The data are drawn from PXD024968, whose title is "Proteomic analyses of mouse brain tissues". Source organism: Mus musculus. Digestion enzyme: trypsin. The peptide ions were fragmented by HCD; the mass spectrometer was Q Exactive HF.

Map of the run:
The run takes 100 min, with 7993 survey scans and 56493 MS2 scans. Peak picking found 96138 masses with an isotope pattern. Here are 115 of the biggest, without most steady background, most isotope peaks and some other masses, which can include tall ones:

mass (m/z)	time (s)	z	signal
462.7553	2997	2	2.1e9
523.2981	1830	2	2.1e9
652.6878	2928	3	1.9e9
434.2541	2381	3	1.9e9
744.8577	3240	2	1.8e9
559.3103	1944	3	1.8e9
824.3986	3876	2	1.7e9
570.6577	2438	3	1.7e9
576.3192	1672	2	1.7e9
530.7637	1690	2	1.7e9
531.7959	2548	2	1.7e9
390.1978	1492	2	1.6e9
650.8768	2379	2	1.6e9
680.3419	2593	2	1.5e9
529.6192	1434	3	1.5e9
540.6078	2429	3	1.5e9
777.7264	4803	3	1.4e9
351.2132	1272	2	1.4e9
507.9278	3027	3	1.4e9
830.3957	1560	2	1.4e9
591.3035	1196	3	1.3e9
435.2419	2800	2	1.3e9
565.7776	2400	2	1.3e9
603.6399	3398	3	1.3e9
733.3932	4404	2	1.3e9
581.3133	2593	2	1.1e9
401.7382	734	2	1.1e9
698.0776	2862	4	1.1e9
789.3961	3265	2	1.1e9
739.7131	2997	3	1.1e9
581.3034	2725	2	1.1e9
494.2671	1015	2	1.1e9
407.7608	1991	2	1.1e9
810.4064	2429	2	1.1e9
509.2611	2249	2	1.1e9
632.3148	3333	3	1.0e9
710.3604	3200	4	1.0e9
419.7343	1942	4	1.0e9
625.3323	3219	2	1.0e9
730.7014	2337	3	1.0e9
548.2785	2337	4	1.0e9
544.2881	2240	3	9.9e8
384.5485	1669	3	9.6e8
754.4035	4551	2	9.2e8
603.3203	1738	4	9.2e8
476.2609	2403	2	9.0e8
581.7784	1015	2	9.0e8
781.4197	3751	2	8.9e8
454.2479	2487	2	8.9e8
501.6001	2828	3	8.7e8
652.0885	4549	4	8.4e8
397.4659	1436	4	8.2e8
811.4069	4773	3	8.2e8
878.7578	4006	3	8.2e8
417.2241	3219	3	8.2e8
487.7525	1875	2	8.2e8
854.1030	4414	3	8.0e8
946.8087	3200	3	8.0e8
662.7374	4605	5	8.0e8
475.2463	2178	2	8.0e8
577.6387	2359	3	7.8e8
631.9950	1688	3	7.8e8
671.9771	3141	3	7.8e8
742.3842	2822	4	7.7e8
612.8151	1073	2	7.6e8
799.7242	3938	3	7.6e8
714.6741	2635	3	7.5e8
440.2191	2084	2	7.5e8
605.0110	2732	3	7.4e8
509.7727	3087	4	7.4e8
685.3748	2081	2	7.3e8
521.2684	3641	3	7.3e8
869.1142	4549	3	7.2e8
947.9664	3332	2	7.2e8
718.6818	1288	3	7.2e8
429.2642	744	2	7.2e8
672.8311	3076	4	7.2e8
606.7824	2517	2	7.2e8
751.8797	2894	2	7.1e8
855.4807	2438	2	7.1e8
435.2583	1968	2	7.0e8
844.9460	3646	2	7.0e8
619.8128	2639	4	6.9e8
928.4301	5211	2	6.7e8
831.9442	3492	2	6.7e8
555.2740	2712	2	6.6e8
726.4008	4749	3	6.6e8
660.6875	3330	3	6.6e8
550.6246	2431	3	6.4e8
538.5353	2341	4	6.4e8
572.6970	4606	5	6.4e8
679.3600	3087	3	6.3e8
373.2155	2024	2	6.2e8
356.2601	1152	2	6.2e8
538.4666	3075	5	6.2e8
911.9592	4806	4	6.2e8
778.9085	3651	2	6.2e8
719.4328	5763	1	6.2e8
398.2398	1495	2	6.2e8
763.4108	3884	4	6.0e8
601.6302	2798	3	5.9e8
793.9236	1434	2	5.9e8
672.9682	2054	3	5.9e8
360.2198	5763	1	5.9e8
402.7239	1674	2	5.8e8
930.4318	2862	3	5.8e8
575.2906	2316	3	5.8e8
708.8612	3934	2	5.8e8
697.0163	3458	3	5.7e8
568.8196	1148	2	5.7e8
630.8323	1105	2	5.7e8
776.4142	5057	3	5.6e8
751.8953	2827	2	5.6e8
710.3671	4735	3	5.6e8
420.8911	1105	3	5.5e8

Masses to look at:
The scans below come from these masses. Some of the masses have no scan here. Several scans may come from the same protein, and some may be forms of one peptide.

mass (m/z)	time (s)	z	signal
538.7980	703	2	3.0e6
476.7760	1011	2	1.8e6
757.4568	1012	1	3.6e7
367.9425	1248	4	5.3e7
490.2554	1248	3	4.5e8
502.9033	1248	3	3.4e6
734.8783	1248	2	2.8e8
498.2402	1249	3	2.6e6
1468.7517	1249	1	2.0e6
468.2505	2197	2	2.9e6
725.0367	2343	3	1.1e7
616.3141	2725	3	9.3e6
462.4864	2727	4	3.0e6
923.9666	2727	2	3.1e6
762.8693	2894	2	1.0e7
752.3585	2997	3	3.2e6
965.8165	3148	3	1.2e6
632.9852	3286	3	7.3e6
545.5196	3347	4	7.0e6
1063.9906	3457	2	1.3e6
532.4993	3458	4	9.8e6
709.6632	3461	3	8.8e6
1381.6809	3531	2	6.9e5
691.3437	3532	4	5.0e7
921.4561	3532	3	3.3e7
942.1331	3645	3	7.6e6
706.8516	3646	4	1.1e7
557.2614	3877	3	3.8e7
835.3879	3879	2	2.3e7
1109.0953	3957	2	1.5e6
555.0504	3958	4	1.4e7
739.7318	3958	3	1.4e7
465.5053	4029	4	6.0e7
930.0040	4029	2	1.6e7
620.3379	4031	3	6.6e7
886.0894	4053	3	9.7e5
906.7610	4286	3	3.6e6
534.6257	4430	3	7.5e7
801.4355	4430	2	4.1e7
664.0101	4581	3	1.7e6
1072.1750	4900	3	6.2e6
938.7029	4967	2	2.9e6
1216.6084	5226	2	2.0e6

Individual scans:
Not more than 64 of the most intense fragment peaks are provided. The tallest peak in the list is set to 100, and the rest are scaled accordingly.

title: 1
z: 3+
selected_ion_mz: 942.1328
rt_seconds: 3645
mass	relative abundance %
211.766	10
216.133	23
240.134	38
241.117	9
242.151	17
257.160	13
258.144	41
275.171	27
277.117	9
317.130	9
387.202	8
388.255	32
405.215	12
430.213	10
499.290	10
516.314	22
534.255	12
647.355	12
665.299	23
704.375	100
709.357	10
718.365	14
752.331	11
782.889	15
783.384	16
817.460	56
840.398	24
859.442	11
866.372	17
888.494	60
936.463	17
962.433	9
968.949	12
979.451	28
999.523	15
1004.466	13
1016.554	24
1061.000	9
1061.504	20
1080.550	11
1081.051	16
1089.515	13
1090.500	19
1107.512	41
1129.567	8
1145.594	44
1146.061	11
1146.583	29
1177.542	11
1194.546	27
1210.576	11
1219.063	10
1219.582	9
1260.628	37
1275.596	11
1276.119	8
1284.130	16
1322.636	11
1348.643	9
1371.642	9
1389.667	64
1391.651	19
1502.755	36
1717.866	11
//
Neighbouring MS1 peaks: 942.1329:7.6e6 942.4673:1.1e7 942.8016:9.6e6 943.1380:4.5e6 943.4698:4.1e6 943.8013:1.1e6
Annotated peaks: 275.171: y2 +QK | 388.255: y3 +L | 516.314: y4 +Q | 647.355: y5 +M | 704.375: y6 +G | 817.460: y7 +L | 888.494: y8 +A | 1016.554: y9 +Q | 1145.594: y10 +E | 1260.628: y11 +D | 1389.667: y12 +E | 1502.755: y13 +I | 1717.866: y15 +SK | 859.442: y15^2+ | 1080.550: y19^2+ | 1146.061: y20^2+ +M | 1210.576: y21^2+ +E | 1284.130: y22^2+ +F | 1348.643: y23^2+ +E | 258.144: b2 +KE | 405.215: b3 +F | 534.255: b4 +E | 665.299: b5 +M | 752.331: b6 +S | 866.372: b7 +N | 979.451: b8 +L | 1107.512: b9 +Q | 1194.546: b10 +S | 1322.636: b11 +K | 718.365: b12^2+ +I | 782.889: b13^2+ +E | 840.398: b14^2+ +D | 968.949: b16^2+ +EQ | 1004.466: b17^2+ +A | 1061.000: b18^2+ +L | 1089.515: b19^2+ +G | 1219.063: b21^2+ +MQ | 1275.596: b22^2+ +L | 257.160: y2-H2O | 499.290: y4-NH3 | 999.523: y9-NH3 | 1371.642: y12-H2O | 240.134: b2-H2O | 241.117: b2-NH3 | 387.202: b3-H2O | 962.433: b8-NH3 | 1090.500: b9-NH3 | 709.357: b12-H2O^2+ | 936.463: prec-NH3^3+ | 216.133: int(SK) | 242.151: int(LQ) | 277.117: int(EF) | 317.130: int(GMQ) | 430.213: int(LGMQ) | 783.384: b13^2+ isotope | 1061.504: b18^2+ isotope | 1081.051: y19^2+ isotope
Candidates:
1. KEFEMSNLQSKIEDEQALGMQLQK - 0.99
Protein: Myosin-4 (Myh4, Q5SX39) (or a close relative)

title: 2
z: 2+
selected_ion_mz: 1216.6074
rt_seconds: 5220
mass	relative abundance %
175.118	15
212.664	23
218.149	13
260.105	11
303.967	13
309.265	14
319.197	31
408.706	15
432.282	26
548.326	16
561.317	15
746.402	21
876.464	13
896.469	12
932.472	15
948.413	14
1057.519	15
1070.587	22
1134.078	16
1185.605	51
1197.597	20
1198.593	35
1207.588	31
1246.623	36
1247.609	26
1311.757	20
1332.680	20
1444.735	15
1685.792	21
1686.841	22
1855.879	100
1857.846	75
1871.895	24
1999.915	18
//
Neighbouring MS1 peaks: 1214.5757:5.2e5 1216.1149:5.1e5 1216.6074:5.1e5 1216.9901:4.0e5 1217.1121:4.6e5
Annotated peaks: 218.149: y2 +AK | 319.197: y3 +T | 432.282: y4 +L | 561.317: y5 +E | 746.402: y7 +NA | 1246.623: y11 | 1070.587: b9 | 1185.605: b10 +D | 1685.792: b14 | 1999.915: b17 +NAE | 1134.078: b20-H2O^2+ | 1207.588: prec-NH3^2+
Candidates:
1. IKELTERAEDEEEINAELTAK isolated at M+1 - 0.35
2. IKELTERAEDEEEIN[Deamidated]AELTAK - 0.05
3. anything else - 0.60
Protein: Myosin-4 (Myh4, Q5SX39), if the peptide is right

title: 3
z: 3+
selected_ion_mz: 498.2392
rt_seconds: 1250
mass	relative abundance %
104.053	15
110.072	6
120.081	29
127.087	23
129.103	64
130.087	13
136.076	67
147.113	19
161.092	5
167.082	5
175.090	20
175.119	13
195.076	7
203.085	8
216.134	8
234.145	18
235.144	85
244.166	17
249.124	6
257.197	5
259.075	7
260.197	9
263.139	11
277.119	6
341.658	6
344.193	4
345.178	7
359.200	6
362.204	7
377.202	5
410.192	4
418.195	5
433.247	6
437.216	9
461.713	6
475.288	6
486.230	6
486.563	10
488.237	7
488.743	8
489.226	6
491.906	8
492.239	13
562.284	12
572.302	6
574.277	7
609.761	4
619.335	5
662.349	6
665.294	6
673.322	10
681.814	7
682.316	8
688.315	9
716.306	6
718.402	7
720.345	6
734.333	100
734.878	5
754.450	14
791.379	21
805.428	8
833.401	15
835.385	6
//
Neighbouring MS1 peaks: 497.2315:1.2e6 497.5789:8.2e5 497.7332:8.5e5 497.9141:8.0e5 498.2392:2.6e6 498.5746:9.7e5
Annotated peaks: 147.113: y1 +K | 234.145: y2 +S | 362.204: y3 +Q | 475.288: y4 +L | 257.197: b2 +KK | 129.103: b2^2+ | 130.087: y1-NH3 | 216.134: y2-H2O | 344.193: y3-H2O | 345.178: y3-NH3 | 572.302: y5-NH3 | 609.761: y10-H2O^2+ | 665.294: b11-NH3^2+ | 492.239: prec-H2O^3+ | 104.053: imm M | 120.081: imm F
Candidates:
1. KKEFEMSNLQSK plus an aluminium ion in place of three protons (+23.958 Da), site not determined - 0.90
Protein: Myosin-4 (Myh4, Q5SX39) (or a close relative)

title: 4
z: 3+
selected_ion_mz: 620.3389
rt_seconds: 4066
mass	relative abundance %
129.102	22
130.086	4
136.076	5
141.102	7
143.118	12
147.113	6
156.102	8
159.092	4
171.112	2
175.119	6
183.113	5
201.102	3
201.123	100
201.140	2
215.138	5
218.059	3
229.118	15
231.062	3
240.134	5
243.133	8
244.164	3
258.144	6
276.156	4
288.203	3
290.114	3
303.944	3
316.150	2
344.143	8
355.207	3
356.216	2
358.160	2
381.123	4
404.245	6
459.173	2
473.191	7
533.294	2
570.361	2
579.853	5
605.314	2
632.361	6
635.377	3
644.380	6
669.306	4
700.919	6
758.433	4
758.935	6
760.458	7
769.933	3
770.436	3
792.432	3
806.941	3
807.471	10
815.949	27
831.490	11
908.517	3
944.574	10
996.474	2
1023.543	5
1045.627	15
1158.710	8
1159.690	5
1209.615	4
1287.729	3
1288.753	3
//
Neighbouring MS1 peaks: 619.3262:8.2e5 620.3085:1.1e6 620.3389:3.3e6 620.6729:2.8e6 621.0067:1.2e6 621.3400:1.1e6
Annotated peaks: 147.113: y1 +K | 276.156: y2 +E | 404.245: y3 +K | 533.294: y4 +E | 632.361: y5 +V | 760.458: y6 +K | 831.490: y7 +A | 944.574: y8 +L | 1045.627: y9 +T | 1158.710: y10 +L | 579.853: y10^2+ | 644.380: y11^2+ +E | 700.919: y12^2+ +L | 758.433: y13^2+ +D | 815.949: y14^2+ +D | 229.118: b2 +DI | 344.143: b3 +D | 459.173: b4 +D | 792.432: b14^2+ | 129.102: y1-H2O | 130.086: y1-NH3 | 258.144: y2-H2O | 635.377: y11-H2O^2+ | 806.941: y14-H2O^2+ | 605.314: b11-H2O^2+ | 201.123: a2 | 316.150: a3 | 215.138: int(LT) | 231.062: int(DD) | 243.133: int(LE) | 356.216: int(LEL) | 358.160: int(DLE) | 473.191: int(DDLE) | 758.935: y13^2+ isotope
Candidates:
1. DIDDLELTLAKVEKEK - 0.99
Protein: Myosin-4 (Myh4, Q5SX39) (or a close relative)
Looks chimeric with: GIGC[Carbamidomethyl]YVWDTPEILHAK (3+), giving 171.112: b2 | 355.207: y3 | 807.471: y7 | 908.517: y8 | 1023.543: y9

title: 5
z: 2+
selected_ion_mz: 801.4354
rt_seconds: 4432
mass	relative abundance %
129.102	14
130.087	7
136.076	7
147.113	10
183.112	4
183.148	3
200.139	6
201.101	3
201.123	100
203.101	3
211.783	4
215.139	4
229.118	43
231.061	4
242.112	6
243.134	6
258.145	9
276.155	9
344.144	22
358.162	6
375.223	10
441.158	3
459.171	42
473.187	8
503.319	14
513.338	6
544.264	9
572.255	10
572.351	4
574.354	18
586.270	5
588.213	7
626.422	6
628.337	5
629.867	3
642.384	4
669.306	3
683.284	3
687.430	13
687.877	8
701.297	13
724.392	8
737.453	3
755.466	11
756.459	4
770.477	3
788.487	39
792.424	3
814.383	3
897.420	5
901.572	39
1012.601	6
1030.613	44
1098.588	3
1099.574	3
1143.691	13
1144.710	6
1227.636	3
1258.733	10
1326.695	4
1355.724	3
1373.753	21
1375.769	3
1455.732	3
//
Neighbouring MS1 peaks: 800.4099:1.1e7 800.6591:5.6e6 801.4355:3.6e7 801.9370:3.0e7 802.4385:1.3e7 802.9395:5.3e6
Relative to scan 4, this peptide measures about 257.14 Da lighter. The peaks in common include that scan's b2, b3, b4, y1 and y2. Moved by the same mass: scan 4's y5 to 375.223 (y3 here), y6 to 503.319 (y4 here), y7 to 574.354 (y5 here), y8 to 687.430 (y6 here), y9 to 788.487 (y7 here).
Annotated peaks: 147.113: y1 +K | 276.155: y2 +E | 375.223: y3 +V | 503.319: y4 +K | 574.354: y5 +A | 687.430: y6 +L | 788.487: y7 +T | 901.572: y8 +L | 1030.613: y9 +E | 1143.691: y10 +L | 572.351: y10^2+ | 1258.733: y11 +D | 629.867: y11^2+ | 1373.753: y12 +D | 229.118: b2 +DI | 344.144: b3 +D | 459.171: b4 +D | 572.255: b5 +L | 701.297: b6 +E | 814.383: b7 +L | 1227.636: b11 | 129.102: y1-H2O | 130.087: y1-NH3 | 258.145: y2-H2O | 770.477: y7-H2O | 1012.601: y9-H2O | 1355.724: y12-H2O | 441.158: b4-H2O | 683.284: b6-H2O | 897.420: b8-H2O | 201.123: a2 | 544.264: a5 | 792.424: prec-H2O^2+ | 200.139: int(AK) | 215.139: int(LT) | 231.061: int(DD) | 243.134: int(LE) | 358.162: int(DLE) | 473.187: int(DDLE)
Candidates:
1. DIDDLELTLAKVEK - 0.99
Protein: Myosin-4 (Myh4, Q5SX39) (or a close relative)

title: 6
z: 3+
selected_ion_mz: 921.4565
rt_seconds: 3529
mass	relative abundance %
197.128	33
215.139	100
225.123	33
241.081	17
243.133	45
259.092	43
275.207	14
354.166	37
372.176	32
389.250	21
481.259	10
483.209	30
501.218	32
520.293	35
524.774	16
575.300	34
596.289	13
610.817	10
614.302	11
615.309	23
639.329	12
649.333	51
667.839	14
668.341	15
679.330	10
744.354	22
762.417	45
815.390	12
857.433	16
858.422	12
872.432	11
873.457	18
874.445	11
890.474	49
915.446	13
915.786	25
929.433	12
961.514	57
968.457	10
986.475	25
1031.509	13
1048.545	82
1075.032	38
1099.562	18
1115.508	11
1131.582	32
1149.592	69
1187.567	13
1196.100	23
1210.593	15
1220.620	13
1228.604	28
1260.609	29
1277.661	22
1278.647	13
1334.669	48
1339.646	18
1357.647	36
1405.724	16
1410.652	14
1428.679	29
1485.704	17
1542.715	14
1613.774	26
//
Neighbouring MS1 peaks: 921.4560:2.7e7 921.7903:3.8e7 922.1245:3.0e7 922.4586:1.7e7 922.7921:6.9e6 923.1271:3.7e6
Annotated peaks: 275.207: y2 +KK | 389.250: y3 +N | 520.293: y4 +M | 649.333: y5 +E | 762.417: y6 +I | 890.474: y7 +Q | 961.514: y8 +A | 481.259: y8^2+ | 1048.545: y9 +S | 524.774: y9^2+ | 1149.592: y10 +T | 575.300: y10^2+ | 1220.620: y11 +A | 610.817: y11^2+ | 1277.661: y12 +G | 639.329: y12^2+ | 1334.669: y13 +G | 667.839: y13^2+ | 1405.724: y14 +A | 1031.509: y19^2+ | 1075.032: y20^2+ +S | 1131.582: y21^2+ +I | 1196.100: y22^2+ +E | 1260.609: y23^2+ +E | 243.133: b2 +EL | 372.176: b3 +E | 501.218: b4 +E | 614.302: b5 +I | 986.475: b8 +SER | 1099.562: b9 +L | 1228.604: b10 +E | 1357.647: b11 +E | 679.330: b11^2+ | 1428.679: b12 +A | 1485.704: b13 +G | 1542.715: b14 +G | 1613.774: b15 +A | 1187.567: b22^2+ | 873.457: y7-NH3 | 225.123: b2-H2O | 354.166: b3-H2O | 483.209: b4-H2O | 596.289: b5-H2O | 968.457: b8-H2O | 1210.593: b10-H2O | 1339.646: b11-H2O | 215.139: a2 | 915.446: prec-H2O^3+ | 915.786: prec-NH3^3+ | 241.081: int(EE-H2O) | 259.092: int(EE) | 668.341: y13^2+ isotope
Candidates:
1. ELEEISERLEEAGGATSAQIEMNKK - 0.99
Protein: Myosin-4 (Myh4, Q5SX39) (or a close relative)

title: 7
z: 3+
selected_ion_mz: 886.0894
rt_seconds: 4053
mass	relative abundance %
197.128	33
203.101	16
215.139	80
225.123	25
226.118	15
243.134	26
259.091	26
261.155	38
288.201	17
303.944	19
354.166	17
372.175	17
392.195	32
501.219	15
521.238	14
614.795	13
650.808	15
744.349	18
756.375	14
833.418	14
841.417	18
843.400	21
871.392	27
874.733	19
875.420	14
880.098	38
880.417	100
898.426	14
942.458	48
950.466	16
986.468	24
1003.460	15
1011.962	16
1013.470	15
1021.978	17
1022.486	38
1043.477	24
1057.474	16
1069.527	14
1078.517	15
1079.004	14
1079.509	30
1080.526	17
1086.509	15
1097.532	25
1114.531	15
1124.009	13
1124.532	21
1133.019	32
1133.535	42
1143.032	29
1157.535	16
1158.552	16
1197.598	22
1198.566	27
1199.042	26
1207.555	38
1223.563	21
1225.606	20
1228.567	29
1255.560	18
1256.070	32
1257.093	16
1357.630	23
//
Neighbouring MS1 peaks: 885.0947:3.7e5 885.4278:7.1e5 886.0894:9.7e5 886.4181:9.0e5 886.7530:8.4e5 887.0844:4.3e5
Annotated peaks: no ion series assigned
Candidates: unidentified

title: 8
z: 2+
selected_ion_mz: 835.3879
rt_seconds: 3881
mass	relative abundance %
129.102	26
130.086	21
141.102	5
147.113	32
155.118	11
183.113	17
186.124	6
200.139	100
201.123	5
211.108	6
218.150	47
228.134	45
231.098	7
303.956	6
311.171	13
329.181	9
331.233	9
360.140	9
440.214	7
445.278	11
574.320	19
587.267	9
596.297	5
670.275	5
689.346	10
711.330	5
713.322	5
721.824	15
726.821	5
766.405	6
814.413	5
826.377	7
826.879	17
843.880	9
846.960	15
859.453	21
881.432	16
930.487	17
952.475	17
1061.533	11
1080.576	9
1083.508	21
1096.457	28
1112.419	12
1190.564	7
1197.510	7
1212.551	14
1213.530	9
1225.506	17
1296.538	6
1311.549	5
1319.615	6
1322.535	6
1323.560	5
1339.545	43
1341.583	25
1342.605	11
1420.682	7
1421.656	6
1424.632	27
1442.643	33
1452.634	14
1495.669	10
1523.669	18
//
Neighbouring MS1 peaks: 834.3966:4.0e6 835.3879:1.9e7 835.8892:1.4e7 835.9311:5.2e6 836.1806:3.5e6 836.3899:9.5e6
Annotated peaks: 147.113: y1 +K | 218.150: y2 +A | 331.233: y3 +I | 445.278: y4 +N | 574.320: y5 +E | 711.330: y6 +D[Cation:Na] | 881.432: y8 +GL | 952.475: y9 +A | 1083.508: y10 +M | 1212.551: y11 +E | 1341.583: y12 +E | 1442.643: y13 +T | 721.824: y13^2+ | 228.134: b2 +NL | 329.181: b3 +T | 587.267: b5 +EE | 1096.457: b10 | 1225.506: b11 +E | 1339.545: b12 +N | 1452.634: b13 +I | 1523.669: b14 +A | 129.102: y1-H2O | 130.086: y1-NH3 | 201.123: y2-NH3 | 1424.632: y13-H2O | 211.108: b2-NH3 | 311.171: b3-H2O | 440.214: b4-H2O | 200.139: a2 | 1197.510: a11 | 1311.549: a12 | 1495.669: a14 | 826.377: prec-H2O^2+ | 826.879: prec-NH3^2+ | 231.098: int(TE) | 360.140: int(TEE)
Candidates:
1. NLTEEMAGLDENIAK with a sodium ion in place of a proton (+21.982 Da) (unlocalised) - 0.90
Protein: Myosin-4 (Myh4, Q5SX39) (or a close relative)

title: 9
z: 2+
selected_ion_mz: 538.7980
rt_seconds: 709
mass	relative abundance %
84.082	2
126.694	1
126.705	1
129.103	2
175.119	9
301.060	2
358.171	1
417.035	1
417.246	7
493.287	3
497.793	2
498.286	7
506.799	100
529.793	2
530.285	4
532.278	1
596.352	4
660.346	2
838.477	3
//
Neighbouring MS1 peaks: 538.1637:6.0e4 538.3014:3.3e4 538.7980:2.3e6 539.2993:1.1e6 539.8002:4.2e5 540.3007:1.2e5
Annotated peaks: 175.119: y1 +R | 417.246: y3 +LE | 532.278: y4 +D | 660.346: b5 | 596.352: b5-CH4SO | 838.477: b7-CH4SO | 506.799: prec-CH4SO^2+ | 529.793: prec-H2O^2+ | 530.285: prec-NH3^2+ | 84.082: imm K-NH3
Candidates:
1. KLRM[Oxidation]DLER - 0.45
2. KIRM[Oxidation]DLER - 0.45
Protein: Myosin-4 (Myh4, Q5SX39) (or a close relative)

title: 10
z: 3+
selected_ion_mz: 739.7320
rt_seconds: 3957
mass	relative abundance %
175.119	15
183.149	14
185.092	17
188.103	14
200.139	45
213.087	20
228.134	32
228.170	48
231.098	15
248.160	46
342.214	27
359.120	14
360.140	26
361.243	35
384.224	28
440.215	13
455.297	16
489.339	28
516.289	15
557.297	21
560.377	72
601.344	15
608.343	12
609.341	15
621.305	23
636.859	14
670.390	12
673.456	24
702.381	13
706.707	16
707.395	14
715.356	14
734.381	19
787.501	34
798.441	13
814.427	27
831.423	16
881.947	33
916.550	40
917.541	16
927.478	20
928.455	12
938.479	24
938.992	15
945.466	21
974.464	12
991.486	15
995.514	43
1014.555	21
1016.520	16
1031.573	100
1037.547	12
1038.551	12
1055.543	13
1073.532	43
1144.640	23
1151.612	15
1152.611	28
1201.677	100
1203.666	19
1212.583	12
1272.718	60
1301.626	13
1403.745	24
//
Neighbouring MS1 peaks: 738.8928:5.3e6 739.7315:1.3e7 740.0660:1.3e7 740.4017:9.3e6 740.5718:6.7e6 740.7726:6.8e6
Annotated peaks: 248.160: y2 +TK | 361.243: y3 +L | 489.339: y4 +K | 560.377: y5 +A | 673.456: y6 +I | 787.501: y7 +N | 916.550: y8 +E | 1031.573: y9 +D | 516.289: y9^2+ | 1144.640: y10 +L | 1201.677: y11 +G | 601.344: y11^2+ | 1272.718: y12 +A | 636.859: y12^2+ | 1403.745: y13 +M | 702.381: y13^2+ | 831.423: y15^2+ +EE | 881.947: y16^2+ +T | 938.479: y17^2+ +L | 995.514: y18^2+ +N | 706.707: y19^3+ +K | 228.170: b2 +VK | 342.214: b3 +N | 455.297: b4 +L | 814.427: b7 +TEE | 945.466: b8 +M | 1016.520: b9 +A | 1073.532: b10 +G | 1301.626: b12 +LD | 1014.555: y9-NH3 | 928.455: b8-NH3 | 200.139: int(AK) | 213.087: int(TE-H2O) | 228.134: int(NL) | 231.098: int(TE) | 359.120: int(DEN) | 360.140: int(TEE)
Candidates:
1. VKNLTEEMAGLDENIAKLTK - 0.99
Protein: Myosin-4 (Myh4, Q5SX39) (or a close relative)

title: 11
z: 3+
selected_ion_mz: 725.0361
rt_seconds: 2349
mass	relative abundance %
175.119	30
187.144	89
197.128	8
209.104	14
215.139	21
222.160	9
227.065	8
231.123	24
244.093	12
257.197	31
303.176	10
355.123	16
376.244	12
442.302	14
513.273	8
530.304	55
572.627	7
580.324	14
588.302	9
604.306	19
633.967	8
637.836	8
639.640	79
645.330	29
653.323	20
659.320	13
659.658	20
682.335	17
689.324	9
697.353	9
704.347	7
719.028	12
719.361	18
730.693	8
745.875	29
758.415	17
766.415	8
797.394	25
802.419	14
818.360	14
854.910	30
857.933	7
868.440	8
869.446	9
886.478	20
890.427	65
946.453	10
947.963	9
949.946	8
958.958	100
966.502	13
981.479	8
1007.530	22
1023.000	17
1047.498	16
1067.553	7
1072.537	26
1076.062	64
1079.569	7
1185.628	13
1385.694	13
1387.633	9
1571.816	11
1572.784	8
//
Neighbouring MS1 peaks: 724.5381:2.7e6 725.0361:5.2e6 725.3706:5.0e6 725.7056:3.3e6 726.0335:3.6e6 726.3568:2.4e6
Annotated peaks: no ion series assigned
Candidates: unassigned

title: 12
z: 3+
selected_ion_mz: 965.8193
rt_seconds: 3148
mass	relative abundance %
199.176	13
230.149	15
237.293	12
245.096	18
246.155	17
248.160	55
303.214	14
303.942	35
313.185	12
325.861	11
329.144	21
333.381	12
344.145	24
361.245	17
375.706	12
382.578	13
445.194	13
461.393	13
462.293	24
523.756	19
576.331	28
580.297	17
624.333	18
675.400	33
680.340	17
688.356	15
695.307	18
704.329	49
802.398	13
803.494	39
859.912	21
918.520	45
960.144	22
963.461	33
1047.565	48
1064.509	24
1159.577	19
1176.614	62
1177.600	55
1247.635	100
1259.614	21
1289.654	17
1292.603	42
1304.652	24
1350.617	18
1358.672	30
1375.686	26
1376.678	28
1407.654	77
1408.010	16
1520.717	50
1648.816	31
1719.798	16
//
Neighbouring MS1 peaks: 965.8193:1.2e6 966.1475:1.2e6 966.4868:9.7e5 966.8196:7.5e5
Annotated peaks: 248.160: y2 +TK | 361.245: y3 +L | 462.293: y4 +T | 576.331: y5 +N | 675.400: y6 +V | 803.494: y7 +K | 918.520: y8 +D | 1047.565: y9 +E | 1176.614: y10 +E | 1247.635: y11 +A | 624.333: y11^2+ | 1375.686: y12 +Q | 688.356: y12^2+ | 802.398: y14^2+ +DL | 859.912: y15^2+ +D | 313.185: b3 +ALQ | 963.461: b8 | 1064.509: b9 +T | 1177.600: b10 +L | 1292.603: b11 +D | 1407.654: b12 +D | 704.329: b12^2+ | 1520.717: b13 +L | 1648.816: b14 +Q | 1719.798: b15 +A | 230.149: y2-H2O | 1358.672: y12-NH3 | 523.756: b9-H2O^2+ | 1159.577: b10-H2O | 580.297: b10-H2O^2+ | 960.144: prec-NH3^3+ | 329.144: int(QEA) | 344.145: int(LDD) | 445.194: int(TLDD) | 1376.678: y12 isotope
Candidates:
1. ALQEAH[Carbamidomethyl]QQTLDDLQAEEDKVNTLTK - 0.70
2. anything else - 0.30
Protein: Myosin-4 (Myh4, Q5SX39) (or a close relative), if the peptide is right

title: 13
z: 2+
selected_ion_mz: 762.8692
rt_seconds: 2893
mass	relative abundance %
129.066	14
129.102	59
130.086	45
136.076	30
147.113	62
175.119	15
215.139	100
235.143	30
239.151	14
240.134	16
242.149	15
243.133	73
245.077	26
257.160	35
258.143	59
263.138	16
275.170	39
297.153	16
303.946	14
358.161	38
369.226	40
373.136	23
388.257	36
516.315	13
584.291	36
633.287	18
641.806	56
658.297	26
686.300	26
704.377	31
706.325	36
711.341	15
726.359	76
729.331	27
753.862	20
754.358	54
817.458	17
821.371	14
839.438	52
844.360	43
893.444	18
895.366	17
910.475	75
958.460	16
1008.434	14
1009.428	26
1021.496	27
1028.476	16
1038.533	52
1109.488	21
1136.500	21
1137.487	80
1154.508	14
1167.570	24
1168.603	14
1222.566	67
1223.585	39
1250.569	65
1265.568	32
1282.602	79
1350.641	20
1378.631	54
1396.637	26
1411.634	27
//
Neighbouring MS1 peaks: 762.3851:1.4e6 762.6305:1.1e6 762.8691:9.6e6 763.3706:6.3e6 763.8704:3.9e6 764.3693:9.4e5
Annotated peaks: no ion series assigned
Candidates: no confident match

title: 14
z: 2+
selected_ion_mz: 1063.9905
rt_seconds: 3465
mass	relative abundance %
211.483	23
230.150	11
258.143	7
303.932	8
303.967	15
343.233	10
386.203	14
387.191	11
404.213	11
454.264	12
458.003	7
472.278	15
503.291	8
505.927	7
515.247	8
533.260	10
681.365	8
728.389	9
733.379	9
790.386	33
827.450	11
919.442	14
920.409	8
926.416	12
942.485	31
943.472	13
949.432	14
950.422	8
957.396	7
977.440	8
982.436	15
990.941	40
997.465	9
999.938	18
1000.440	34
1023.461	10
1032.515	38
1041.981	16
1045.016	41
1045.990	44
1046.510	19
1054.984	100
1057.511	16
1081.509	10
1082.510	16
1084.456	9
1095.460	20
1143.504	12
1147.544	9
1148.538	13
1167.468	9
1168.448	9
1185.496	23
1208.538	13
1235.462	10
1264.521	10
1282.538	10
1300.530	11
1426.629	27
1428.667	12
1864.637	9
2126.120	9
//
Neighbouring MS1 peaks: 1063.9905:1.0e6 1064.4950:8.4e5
Annotated peaks: 404.213: y3 +QEK | 533.260: y4 +E | 733.379: y6 +SL | 790.386: y7 +G | 919.442: y8 +E | 1032.515: y9 +L | 1185.496: y10 +D[Cation:Ca] | 1300.530: y11 +D | 949.432: y16^2+ | 230.150: b2 +TK | 343.233: b3 +L | 472.278: b4 +E | 728.389: b6 +QQ | 827.450: b7 +V | 942.485: b8 +D | 1095.460: b9 +D[Cation:Ca] | 1208.538: b10 +L | 926.416: b16^2+ | 990.941: b17^2+ +E | 258.143: y2-H2O | 386.203: y3-H2O | 387.191: y3-NH3 | 515.247: y4-H2O | 1167.468: y10-H2O | 1168.448: y10-NH3 | 454.264: b4-H2O | 982.436: b17-NH3^2+ | 1054.984: prec-H2O^2+
Candidates:
1. TKLEQQVDDLEGSLEQEK plus a calcium ion in place of two protons (+37.947 Da), site not determined - 0.90
Protein: Myosin-4 (Myh4, Q5SX39) (or a close relative)

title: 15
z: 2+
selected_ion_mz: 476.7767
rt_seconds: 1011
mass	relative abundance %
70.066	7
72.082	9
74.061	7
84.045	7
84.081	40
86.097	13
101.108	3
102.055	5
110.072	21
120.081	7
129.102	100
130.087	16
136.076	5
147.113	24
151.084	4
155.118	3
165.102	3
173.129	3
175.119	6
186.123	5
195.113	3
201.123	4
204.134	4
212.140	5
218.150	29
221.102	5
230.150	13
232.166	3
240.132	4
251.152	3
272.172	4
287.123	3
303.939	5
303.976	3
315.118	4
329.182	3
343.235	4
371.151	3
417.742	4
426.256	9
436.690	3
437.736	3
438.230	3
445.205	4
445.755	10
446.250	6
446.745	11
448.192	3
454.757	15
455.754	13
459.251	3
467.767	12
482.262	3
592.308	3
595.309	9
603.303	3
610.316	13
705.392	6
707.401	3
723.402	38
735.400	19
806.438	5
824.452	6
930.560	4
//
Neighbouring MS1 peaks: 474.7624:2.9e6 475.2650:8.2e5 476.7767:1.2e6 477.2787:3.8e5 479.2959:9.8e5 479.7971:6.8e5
Annotated peaks: 147.113: y1 +K | 218.150: y2 +A | 482.262: y4 +LE[Cation:Na] | 610.316: y5 +Q | 723.402: y6 +I | 426.256: y7^2+ +K | 230.150: b2 +TK | 343.235: b3 +I | 735.400: b6 +QLE[Cation:Na] | 806.438: b7 +A | 129.102: y1-H2O | 130.087: y1-NH3 | 201.123: y2-NH3 | 592.308: y5-H2O | 705.392: y6-H2O | 417.742: y7-NH3^2+ | 212.140: b2-H2O | 74.061: a1 | 707.401: a6 | 467.767: prec-H2O^2+ | 84.045: imm Q-NH3 | 84.081: imm K-NH3 | 86.097: imm L/I | 101.108: imm K
Candidates:
1. TKIQLEAK with a sodium ion in place of a proton (+21.982 Da) (unlocalised) - 0.90
Protein: Myosin-4 (Myh4, Q5SX39) (or a close relative)

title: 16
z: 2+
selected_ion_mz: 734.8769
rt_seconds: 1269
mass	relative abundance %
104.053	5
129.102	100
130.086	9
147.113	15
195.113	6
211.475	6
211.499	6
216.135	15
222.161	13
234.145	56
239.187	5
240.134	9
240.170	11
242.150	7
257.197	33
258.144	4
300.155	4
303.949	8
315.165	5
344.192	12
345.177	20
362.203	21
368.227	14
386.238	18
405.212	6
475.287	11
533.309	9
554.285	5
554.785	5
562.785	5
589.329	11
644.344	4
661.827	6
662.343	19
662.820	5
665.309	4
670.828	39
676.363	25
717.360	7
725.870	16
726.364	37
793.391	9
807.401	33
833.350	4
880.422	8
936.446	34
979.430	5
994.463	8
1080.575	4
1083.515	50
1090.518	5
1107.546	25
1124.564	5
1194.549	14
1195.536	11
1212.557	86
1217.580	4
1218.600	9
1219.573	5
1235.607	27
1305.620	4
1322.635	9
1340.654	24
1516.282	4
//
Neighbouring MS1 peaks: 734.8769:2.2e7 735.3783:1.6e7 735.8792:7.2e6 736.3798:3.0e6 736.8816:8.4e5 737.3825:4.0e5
Against scan 3, the neutral mass is about 23.96 Da lighter. Shared peaks include scan 3's b2, y1, y2, y3 and y4.
Annotated peaks: 147.113: y1 +K | 234.145: y2 +S | 362.203: y3 +Q | 475.287: y4 +L | 589.329: y5 +N | 676.363: y6 +S | 807.401: y7 +M | 936.446: y8 +E | 1083.515: y9 +F | 1212.557: y10 +E | 1340.654: y11 +K | 670.828: y11^2+ | 257.197: b2 +KK | 386.238: b3 +E | 533.309: b4 +F | 793.391: b6 +EM | 880.422: b7 +S | 994.463: b8 +N | 1107.546: b9 +L | 1235.607: b10 +Q | 1322.635: b11 +S | 661.827: b11^2+ | 129.102: y1-H2O | 130.086: y1-NH3 | 216.135: y2-H2O | 344.192: y3-H2O | 345.177: y3-NH3 | 1194.549: y10-H2O | 1195.536: y10-NH3 | 239.187: b2-H2O | 240.170: b2-NH3 | 368.227: b3-H2O | 644.344: b5-H2O | 1090.518: b9-NH3 | 1305.620: b11-NH3 | 725.870: prec-H2O^2+ | 726.364: prec-NH3^2+ | 240.134: int(KE-H2O) | 242.150: int(LQ) | 258.144: int(KE) | 315.165: int(SNL) | 405.212: int(KEF) | 104.053: imm M
Candidates:
1. KKEFEMSNLQSK - 0.99
Protein: Myosin-4 (Myh4, Q5SX39) (or a close relative)

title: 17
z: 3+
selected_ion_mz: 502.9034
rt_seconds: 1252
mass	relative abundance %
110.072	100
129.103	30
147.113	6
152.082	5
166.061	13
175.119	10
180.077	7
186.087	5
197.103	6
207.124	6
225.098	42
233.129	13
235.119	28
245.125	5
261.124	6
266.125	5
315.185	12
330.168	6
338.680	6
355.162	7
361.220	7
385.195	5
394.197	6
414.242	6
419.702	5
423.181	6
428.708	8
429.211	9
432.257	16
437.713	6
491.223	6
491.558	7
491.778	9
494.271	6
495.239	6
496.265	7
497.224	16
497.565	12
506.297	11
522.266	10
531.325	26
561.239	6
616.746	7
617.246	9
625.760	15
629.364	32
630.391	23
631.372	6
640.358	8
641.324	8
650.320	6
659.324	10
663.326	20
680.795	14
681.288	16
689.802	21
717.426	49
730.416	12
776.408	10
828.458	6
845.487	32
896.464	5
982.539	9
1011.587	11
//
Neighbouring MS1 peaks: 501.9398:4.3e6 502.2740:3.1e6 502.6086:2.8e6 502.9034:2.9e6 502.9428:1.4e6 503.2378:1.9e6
Annotated peaks: no ion series assigned
Candidates: unassigned

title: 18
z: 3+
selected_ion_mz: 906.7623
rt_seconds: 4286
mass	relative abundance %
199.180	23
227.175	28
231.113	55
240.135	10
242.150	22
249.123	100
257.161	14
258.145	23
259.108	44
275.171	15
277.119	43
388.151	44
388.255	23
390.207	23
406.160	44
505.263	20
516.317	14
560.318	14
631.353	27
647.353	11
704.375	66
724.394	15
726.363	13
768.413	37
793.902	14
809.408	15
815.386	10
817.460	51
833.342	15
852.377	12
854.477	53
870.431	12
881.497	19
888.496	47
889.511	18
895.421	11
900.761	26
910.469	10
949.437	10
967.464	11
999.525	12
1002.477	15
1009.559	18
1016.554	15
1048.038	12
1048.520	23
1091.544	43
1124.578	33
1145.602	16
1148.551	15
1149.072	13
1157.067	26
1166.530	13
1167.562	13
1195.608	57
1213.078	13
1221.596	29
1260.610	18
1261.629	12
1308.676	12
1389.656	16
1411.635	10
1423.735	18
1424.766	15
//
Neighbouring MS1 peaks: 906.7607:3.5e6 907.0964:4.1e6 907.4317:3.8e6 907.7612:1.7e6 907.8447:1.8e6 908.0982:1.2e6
Annotated peaks: no ion series assigned
Candidates: not identified

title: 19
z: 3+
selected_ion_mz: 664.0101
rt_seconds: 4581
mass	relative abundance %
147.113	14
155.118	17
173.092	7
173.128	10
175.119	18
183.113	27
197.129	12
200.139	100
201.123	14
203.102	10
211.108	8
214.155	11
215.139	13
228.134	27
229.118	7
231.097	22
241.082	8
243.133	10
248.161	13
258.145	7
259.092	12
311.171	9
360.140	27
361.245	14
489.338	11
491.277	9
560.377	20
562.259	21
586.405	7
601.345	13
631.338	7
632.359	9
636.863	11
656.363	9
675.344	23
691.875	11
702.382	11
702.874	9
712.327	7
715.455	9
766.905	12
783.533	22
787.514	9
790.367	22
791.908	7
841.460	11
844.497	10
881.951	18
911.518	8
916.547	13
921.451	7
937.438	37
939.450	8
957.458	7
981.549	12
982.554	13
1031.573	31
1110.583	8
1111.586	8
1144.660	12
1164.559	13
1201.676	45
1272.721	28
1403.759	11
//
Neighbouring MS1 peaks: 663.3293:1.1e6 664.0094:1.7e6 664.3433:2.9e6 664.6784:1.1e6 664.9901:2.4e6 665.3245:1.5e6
Relative to scan 10, the neutral mass is about 227.17 Da lighter. The peaks in common include that scan's y10, y11, y11^2+, y12, y12^2+, y13, y13^2+ and y16^2+. Moved by the same mass: that scan's b4 to 228.134 (b2 here).
Annotated peaks: 147.113: y1 +K | 248.161: y2 +T | 361.245: y3 +L | 489.338: y4 +K | 560.377: y5 +A | 916.547: y8 +ENI | 1031.573: y9 +D | 1144.660: y10 +L | 1201.676: y11 +G | 601.345: y11^2+ | 1272.721: y12 +A | 636.863: y12^2+ | 1403.759: y13 +M | 702.382: y13^2+ | 766.905: y14^2+ +E | 881.951: y16^2+ +TE | 228.134: b2 +NL | 211.108: b2-NH3 | 311.171: b3-H2O | 200.139: a2 | 197.129: int(LT-H2O) | 201.123: int(LD-CO) | 203.102: int(TE-CO) | 215.139: int(LT) | 229.118: int(LD) | 231.097: int(TE) | 241.082: int(EE-H2O) | 259.092: int(EE) | 360.140: int(TEE)
Candidates:
1. NLTEEMAGLDENIAKLTK - 0.99
Protein: Myosin-4 (Myh4, Q5SX39) (or a close relative)
Looks chimeric with: GTGGVDTAAVGAVFDISNADR (3+), giving 175.119: y1 | 562.259: y5 | 675.344: y6 | 790.367: y7 | 937.438: y8 | 1164.559: y11

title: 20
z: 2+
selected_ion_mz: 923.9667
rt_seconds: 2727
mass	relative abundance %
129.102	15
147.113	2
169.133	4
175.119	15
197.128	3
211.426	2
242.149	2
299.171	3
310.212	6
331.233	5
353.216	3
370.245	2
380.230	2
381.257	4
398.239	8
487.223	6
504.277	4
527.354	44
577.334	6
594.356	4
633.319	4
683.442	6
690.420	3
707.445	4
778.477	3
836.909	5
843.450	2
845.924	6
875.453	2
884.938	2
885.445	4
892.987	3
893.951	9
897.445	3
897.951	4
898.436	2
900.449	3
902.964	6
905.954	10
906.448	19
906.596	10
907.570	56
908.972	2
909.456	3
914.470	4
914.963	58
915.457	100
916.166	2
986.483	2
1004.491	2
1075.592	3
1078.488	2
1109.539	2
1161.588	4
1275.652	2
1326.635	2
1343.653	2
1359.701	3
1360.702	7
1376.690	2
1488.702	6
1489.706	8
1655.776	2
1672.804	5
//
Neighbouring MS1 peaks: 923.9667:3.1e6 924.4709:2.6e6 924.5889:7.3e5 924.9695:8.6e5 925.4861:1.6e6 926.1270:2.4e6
Annotated peaks: 175.119: y1 +R | 504.277: y4 +ISE | 633.319: y5 +E | 875.453: y7 +LE | 1004.491: y8 +E | 1360.702: y11 +LSR | 487.223: b4 | 843.450: b7 +LSR | 1343.653: b11 | 1672.804: b14 +ISE | 836.909: b14^2+ | 986.483: y8-H2O | 1326.635: b11-NH3 | 1655.776: b14-NH3 | 914.963: prec-H2O^2+ | 915.457: prec-NH3^2+
Candidates:
1. QRSDLSRELEEISER - 0.90
Protein: Myosin-4 (Myh4, Q5SX39) (or a close relative)

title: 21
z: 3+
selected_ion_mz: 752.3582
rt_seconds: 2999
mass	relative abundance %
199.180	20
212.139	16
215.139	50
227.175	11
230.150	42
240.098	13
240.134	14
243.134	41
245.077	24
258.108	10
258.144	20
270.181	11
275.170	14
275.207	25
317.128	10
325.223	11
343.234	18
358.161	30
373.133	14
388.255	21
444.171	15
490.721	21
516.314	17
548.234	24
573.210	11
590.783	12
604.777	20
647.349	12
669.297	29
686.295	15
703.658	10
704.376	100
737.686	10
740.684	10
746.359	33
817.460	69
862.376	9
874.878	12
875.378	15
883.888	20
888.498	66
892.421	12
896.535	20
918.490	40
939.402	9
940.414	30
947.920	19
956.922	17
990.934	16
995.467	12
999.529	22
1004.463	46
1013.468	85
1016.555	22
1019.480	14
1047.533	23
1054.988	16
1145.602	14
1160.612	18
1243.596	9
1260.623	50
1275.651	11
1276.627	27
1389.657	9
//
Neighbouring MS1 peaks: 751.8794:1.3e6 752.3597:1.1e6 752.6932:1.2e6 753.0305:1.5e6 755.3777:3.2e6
Annotated peaks: no ion series assigned
Candidates: none found

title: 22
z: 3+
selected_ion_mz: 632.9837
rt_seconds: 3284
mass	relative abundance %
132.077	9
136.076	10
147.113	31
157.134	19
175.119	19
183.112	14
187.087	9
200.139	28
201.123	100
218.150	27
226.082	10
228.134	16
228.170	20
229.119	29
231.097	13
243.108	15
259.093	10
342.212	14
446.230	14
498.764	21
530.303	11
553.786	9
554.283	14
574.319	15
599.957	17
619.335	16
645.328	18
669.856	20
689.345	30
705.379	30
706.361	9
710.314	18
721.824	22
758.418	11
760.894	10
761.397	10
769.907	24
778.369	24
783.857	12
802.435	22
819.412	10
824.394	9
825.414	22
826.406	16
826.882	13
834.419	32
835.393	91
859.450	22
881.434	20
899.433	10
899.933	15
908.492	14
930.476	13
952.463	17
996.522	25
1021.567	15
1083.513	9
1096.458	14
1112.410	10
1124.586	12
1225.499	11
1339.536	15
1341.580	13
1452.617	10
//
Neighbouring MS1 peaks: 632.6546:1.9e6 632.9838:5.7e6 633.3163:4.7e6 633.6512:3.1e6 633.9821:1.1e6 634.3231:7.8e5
Relative to scan 8, this peptide measures about 227.17 Da heavier. The peaks in common include that scan's y1, y2, y5, y12 and y13^2+.
Annotated peaks: 147.113: y1 +K | 218.150: y2 +A | 574.319: y5 +ENI | 689.345: y6 +D | 802.435: y7 +L | 859.450: y8 +G | 930.476: y9 +A | 1341.580: y12 +EE[Cation:Na]M | 721.824: y13^2+ +T | 778.369: y14^2+ +L | 835.393: y15^2+ +N | 899.433: y16^2+ +K | 599.957: y16^3+ | 228.170: b2 +VK | 342.212: b3 +N | 783.857: b14^2+ | 200.139: y2-H2O | 201.123: y2-NH3 | 826.882: y15-NH3^2+ | 899.933: y16^2+ isotope
Candidates:
1. VKNLTEEMAGLDENIAK plus a sodium ion in place of a proton (+21.982 Da), site not determined - 0.90
Protein: Myosin-4 (Myh4, Q5SX39) (or a close relative)

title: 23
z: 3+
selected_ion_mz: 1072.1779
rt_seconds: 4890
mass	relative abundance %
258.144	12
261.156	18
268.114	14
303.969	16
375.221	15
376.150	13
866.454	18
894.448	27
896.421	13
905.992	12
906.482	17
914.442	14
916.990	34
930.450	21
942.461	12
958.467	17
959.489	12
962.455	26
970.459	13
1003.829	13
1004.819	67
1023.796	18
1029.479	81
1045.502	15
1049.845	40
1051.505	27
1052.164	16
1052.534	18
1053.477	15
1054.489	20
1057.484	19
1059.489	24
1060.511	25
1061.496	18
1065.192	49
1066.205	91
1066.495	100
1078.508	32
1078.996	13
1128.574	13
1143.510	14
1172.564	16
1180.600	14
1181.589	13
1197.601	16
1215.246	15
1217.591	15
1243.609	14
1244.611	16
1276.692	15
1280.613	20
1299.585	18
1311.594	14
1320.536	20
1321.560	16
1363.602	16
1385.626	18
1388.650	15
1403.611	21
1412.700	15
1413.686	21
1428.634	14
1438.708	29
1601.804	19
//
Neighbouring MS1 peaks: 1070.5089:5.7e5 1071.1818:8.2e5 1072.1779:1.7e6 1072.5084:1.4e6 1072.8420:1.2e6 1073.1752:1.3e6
Annotated peaks: 261.156: y2 +NK | 1299.585: y13 | 1428.634: y14 +E | 1078.508: y20^2+ | 1004.819: y27^3+ | 930.450: b8 | 1059.489: b9 +E | 1172.564: b10 +I | 1388.650: b12 +SE | 958.467: b16^2+ | 1066.495: prec-NH3^3+
Candidates:
1. SDLSRELEEISERLEEAGGATSAQIEMNK + a sodium ion in place of a proton (+21.982 Da) (site open) - 0.40
2. anything else - 0.60
Protein: Myosin-4 (Myh4, Q5SX39) (or a close relative), if the peptide is right

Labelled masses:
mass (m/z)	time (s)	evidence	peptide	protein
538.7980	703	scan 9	KLRM[Oxidation]DLER (I or L uncertain)	Myh4 (or a close relative)
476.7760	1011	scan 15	TKIQLEAK, carrying a sodium ion in place of a proton (+21.982 Da) at an undetermined site	Myh4 (or a close relative)
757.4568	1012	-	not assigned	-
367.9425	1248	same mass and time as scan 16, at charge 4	KKEFEMSNLQSK	Myh4 (or a close relative)
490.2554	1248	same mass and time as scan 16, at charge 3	KKEFEMSNLQSK	Myh4 (or a close relative)
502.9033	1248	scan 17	not assigned	-
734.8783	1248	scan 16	KKEFEMSNLQSK	Myh4 (or a close relative)
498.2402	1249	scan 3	KKEFEMSNLQSK + an aluminium ion in place of three protons (+23.958 Da) (site open)	Myh4 (or a close relative)
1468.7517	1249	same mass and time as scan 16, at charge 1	KKEFEMSNLQSK	Myh4 (or a close relative)
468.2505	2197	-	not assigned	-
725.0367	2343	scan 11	not assigned	-
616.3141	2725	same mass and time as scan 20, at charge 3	QRSDLSRELEEISER	Myh4 (or a close relative)
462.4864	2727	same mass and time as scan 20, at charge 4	QRSDLSRELEEISER	Myh4 (or a close relative)
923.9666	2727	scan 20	QRSDLSRELEEISER	Myh4 (or a close relative)
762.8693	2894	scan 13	not assigned	-
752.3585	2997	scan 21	not assigned	-
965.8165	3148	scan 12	ALQEAH[Carbamidomethyl]QQTLDDLQAEEDKVNTLTK (uncertain)	Myh4 (or a close relative), if the peptide is right
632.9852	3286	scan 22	VKNLTEEMAGLDENIAK with a sodium ion in place of a proton (+21.982 Da) (unlocalised)	Myh4 (or a close relative)
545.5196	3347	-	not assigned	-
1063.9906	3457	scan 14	TKLEQQVDDLEGSLEQEK and a calcium ion in place of two protons (+37.947 Da), position not fixed by the fragments	Myh4 (or a close relative)
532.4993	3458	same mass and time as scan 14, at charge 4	TKLEQQVDDLEGSLEQEK, carrying a calcium ion in place of two protons (+37.947 Da) at an undetermined site	Myh4 (or a close relative)
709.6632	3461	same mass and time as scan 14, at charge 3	TKLEQQVDDLEGSLEQEK + a calcium ion in place of two protons (+37.947 Da) (site open)	Myh4 (or a close relative)
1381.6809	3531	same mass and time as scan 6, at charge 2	ELEEISERLEEAGGATSAQIEMNKK	Myh4 (or a close relative)
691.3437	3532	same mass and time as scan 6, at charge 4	ELEEISERLEEAGGATSAQIEMNKK	Myh4 (or a close relative)
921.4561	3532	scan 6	ELEEISERLEEAGGATSAQIEMNKK	Myh4 (or a close relative)
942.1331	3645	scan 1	KEFEMSNLQSKIEDEQALGMQLQK	Myh4 (or a close relative)
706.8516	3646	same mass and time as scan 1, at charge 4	KEFEMSNLQSKIEDEQALGMQLQK	Myh4 (or a close relative)
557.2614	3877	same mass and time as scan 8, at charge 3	NLTEEMAGLDENIAK with a sodium ion in place of a proton (+21.982 Da); the site is not settled	Myh4 (or a close relative)
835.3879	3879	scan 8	NLTEEMAGLDENIAK plus a sodium ion in place of a proton (+21.982 Da), site not determined	Myh4 (or a close relative)
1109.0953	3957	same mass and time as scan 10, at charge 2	VKNLTEEMAGLDENIAKLTK	Myh4 (or a close relative)
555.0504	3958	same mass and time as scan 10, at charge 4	VKNLTEEMAGLDENIAKLTK	Myh4 (or a close relative)
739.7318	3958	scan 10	VKNLTEEMAGLDENIAKLTK	Myh4 (or a close relative)
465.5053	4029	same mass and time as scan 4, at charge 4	DIDDLELTLAKVEKEK	Myh4 (or a close relative)
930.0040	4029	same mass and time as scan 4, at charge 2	DIDDLELTLAKVEKEK	Myh4 (or a close relative)
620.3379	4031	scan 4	DIDDLELTLAKVEKEK	Myh4 (or a close relative)
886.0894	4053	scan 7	not assigned	-
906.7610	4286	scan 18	not assigned	-
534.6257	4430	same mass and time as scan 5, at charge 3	DIDDLELTLAKVEK	Myh4 (or a close relative)
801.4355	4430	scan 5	DIDDLELTLAKVEK	Myh4 (or a close relative)
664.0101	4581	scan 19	NLTEEMAGLDENIAKLTK	Myh4 (or a close relative)
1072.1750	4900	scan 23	SDLSRELEEISERLEEAGGATSAQIEMNK with a sodium ion in place of a proton (+21.982 Da); the site is not settled (only a guess)	Myh4 (or a close relative), if the peptide is right
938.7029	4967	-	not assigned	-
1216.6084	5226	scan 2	IKELTERAEDEEEINAELTAK isolated at M+1 (only a guess)	Myh4, if the peptide is right

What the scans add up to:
- Scans 1, 3, 4, 5, 6, 8, 9, 10, 14, 15, 16, 19, 20 and 22: 13 peptides of Myosin-4 (Myh4, Q5SX39). These scans cover residues 915-922, 957-972, 979-998, 1029-1054, 1086-1110 and 1139-1170 of its 1939 residues. Each could also come from a close relative. Scans 2, 12 and 23 may belong here too.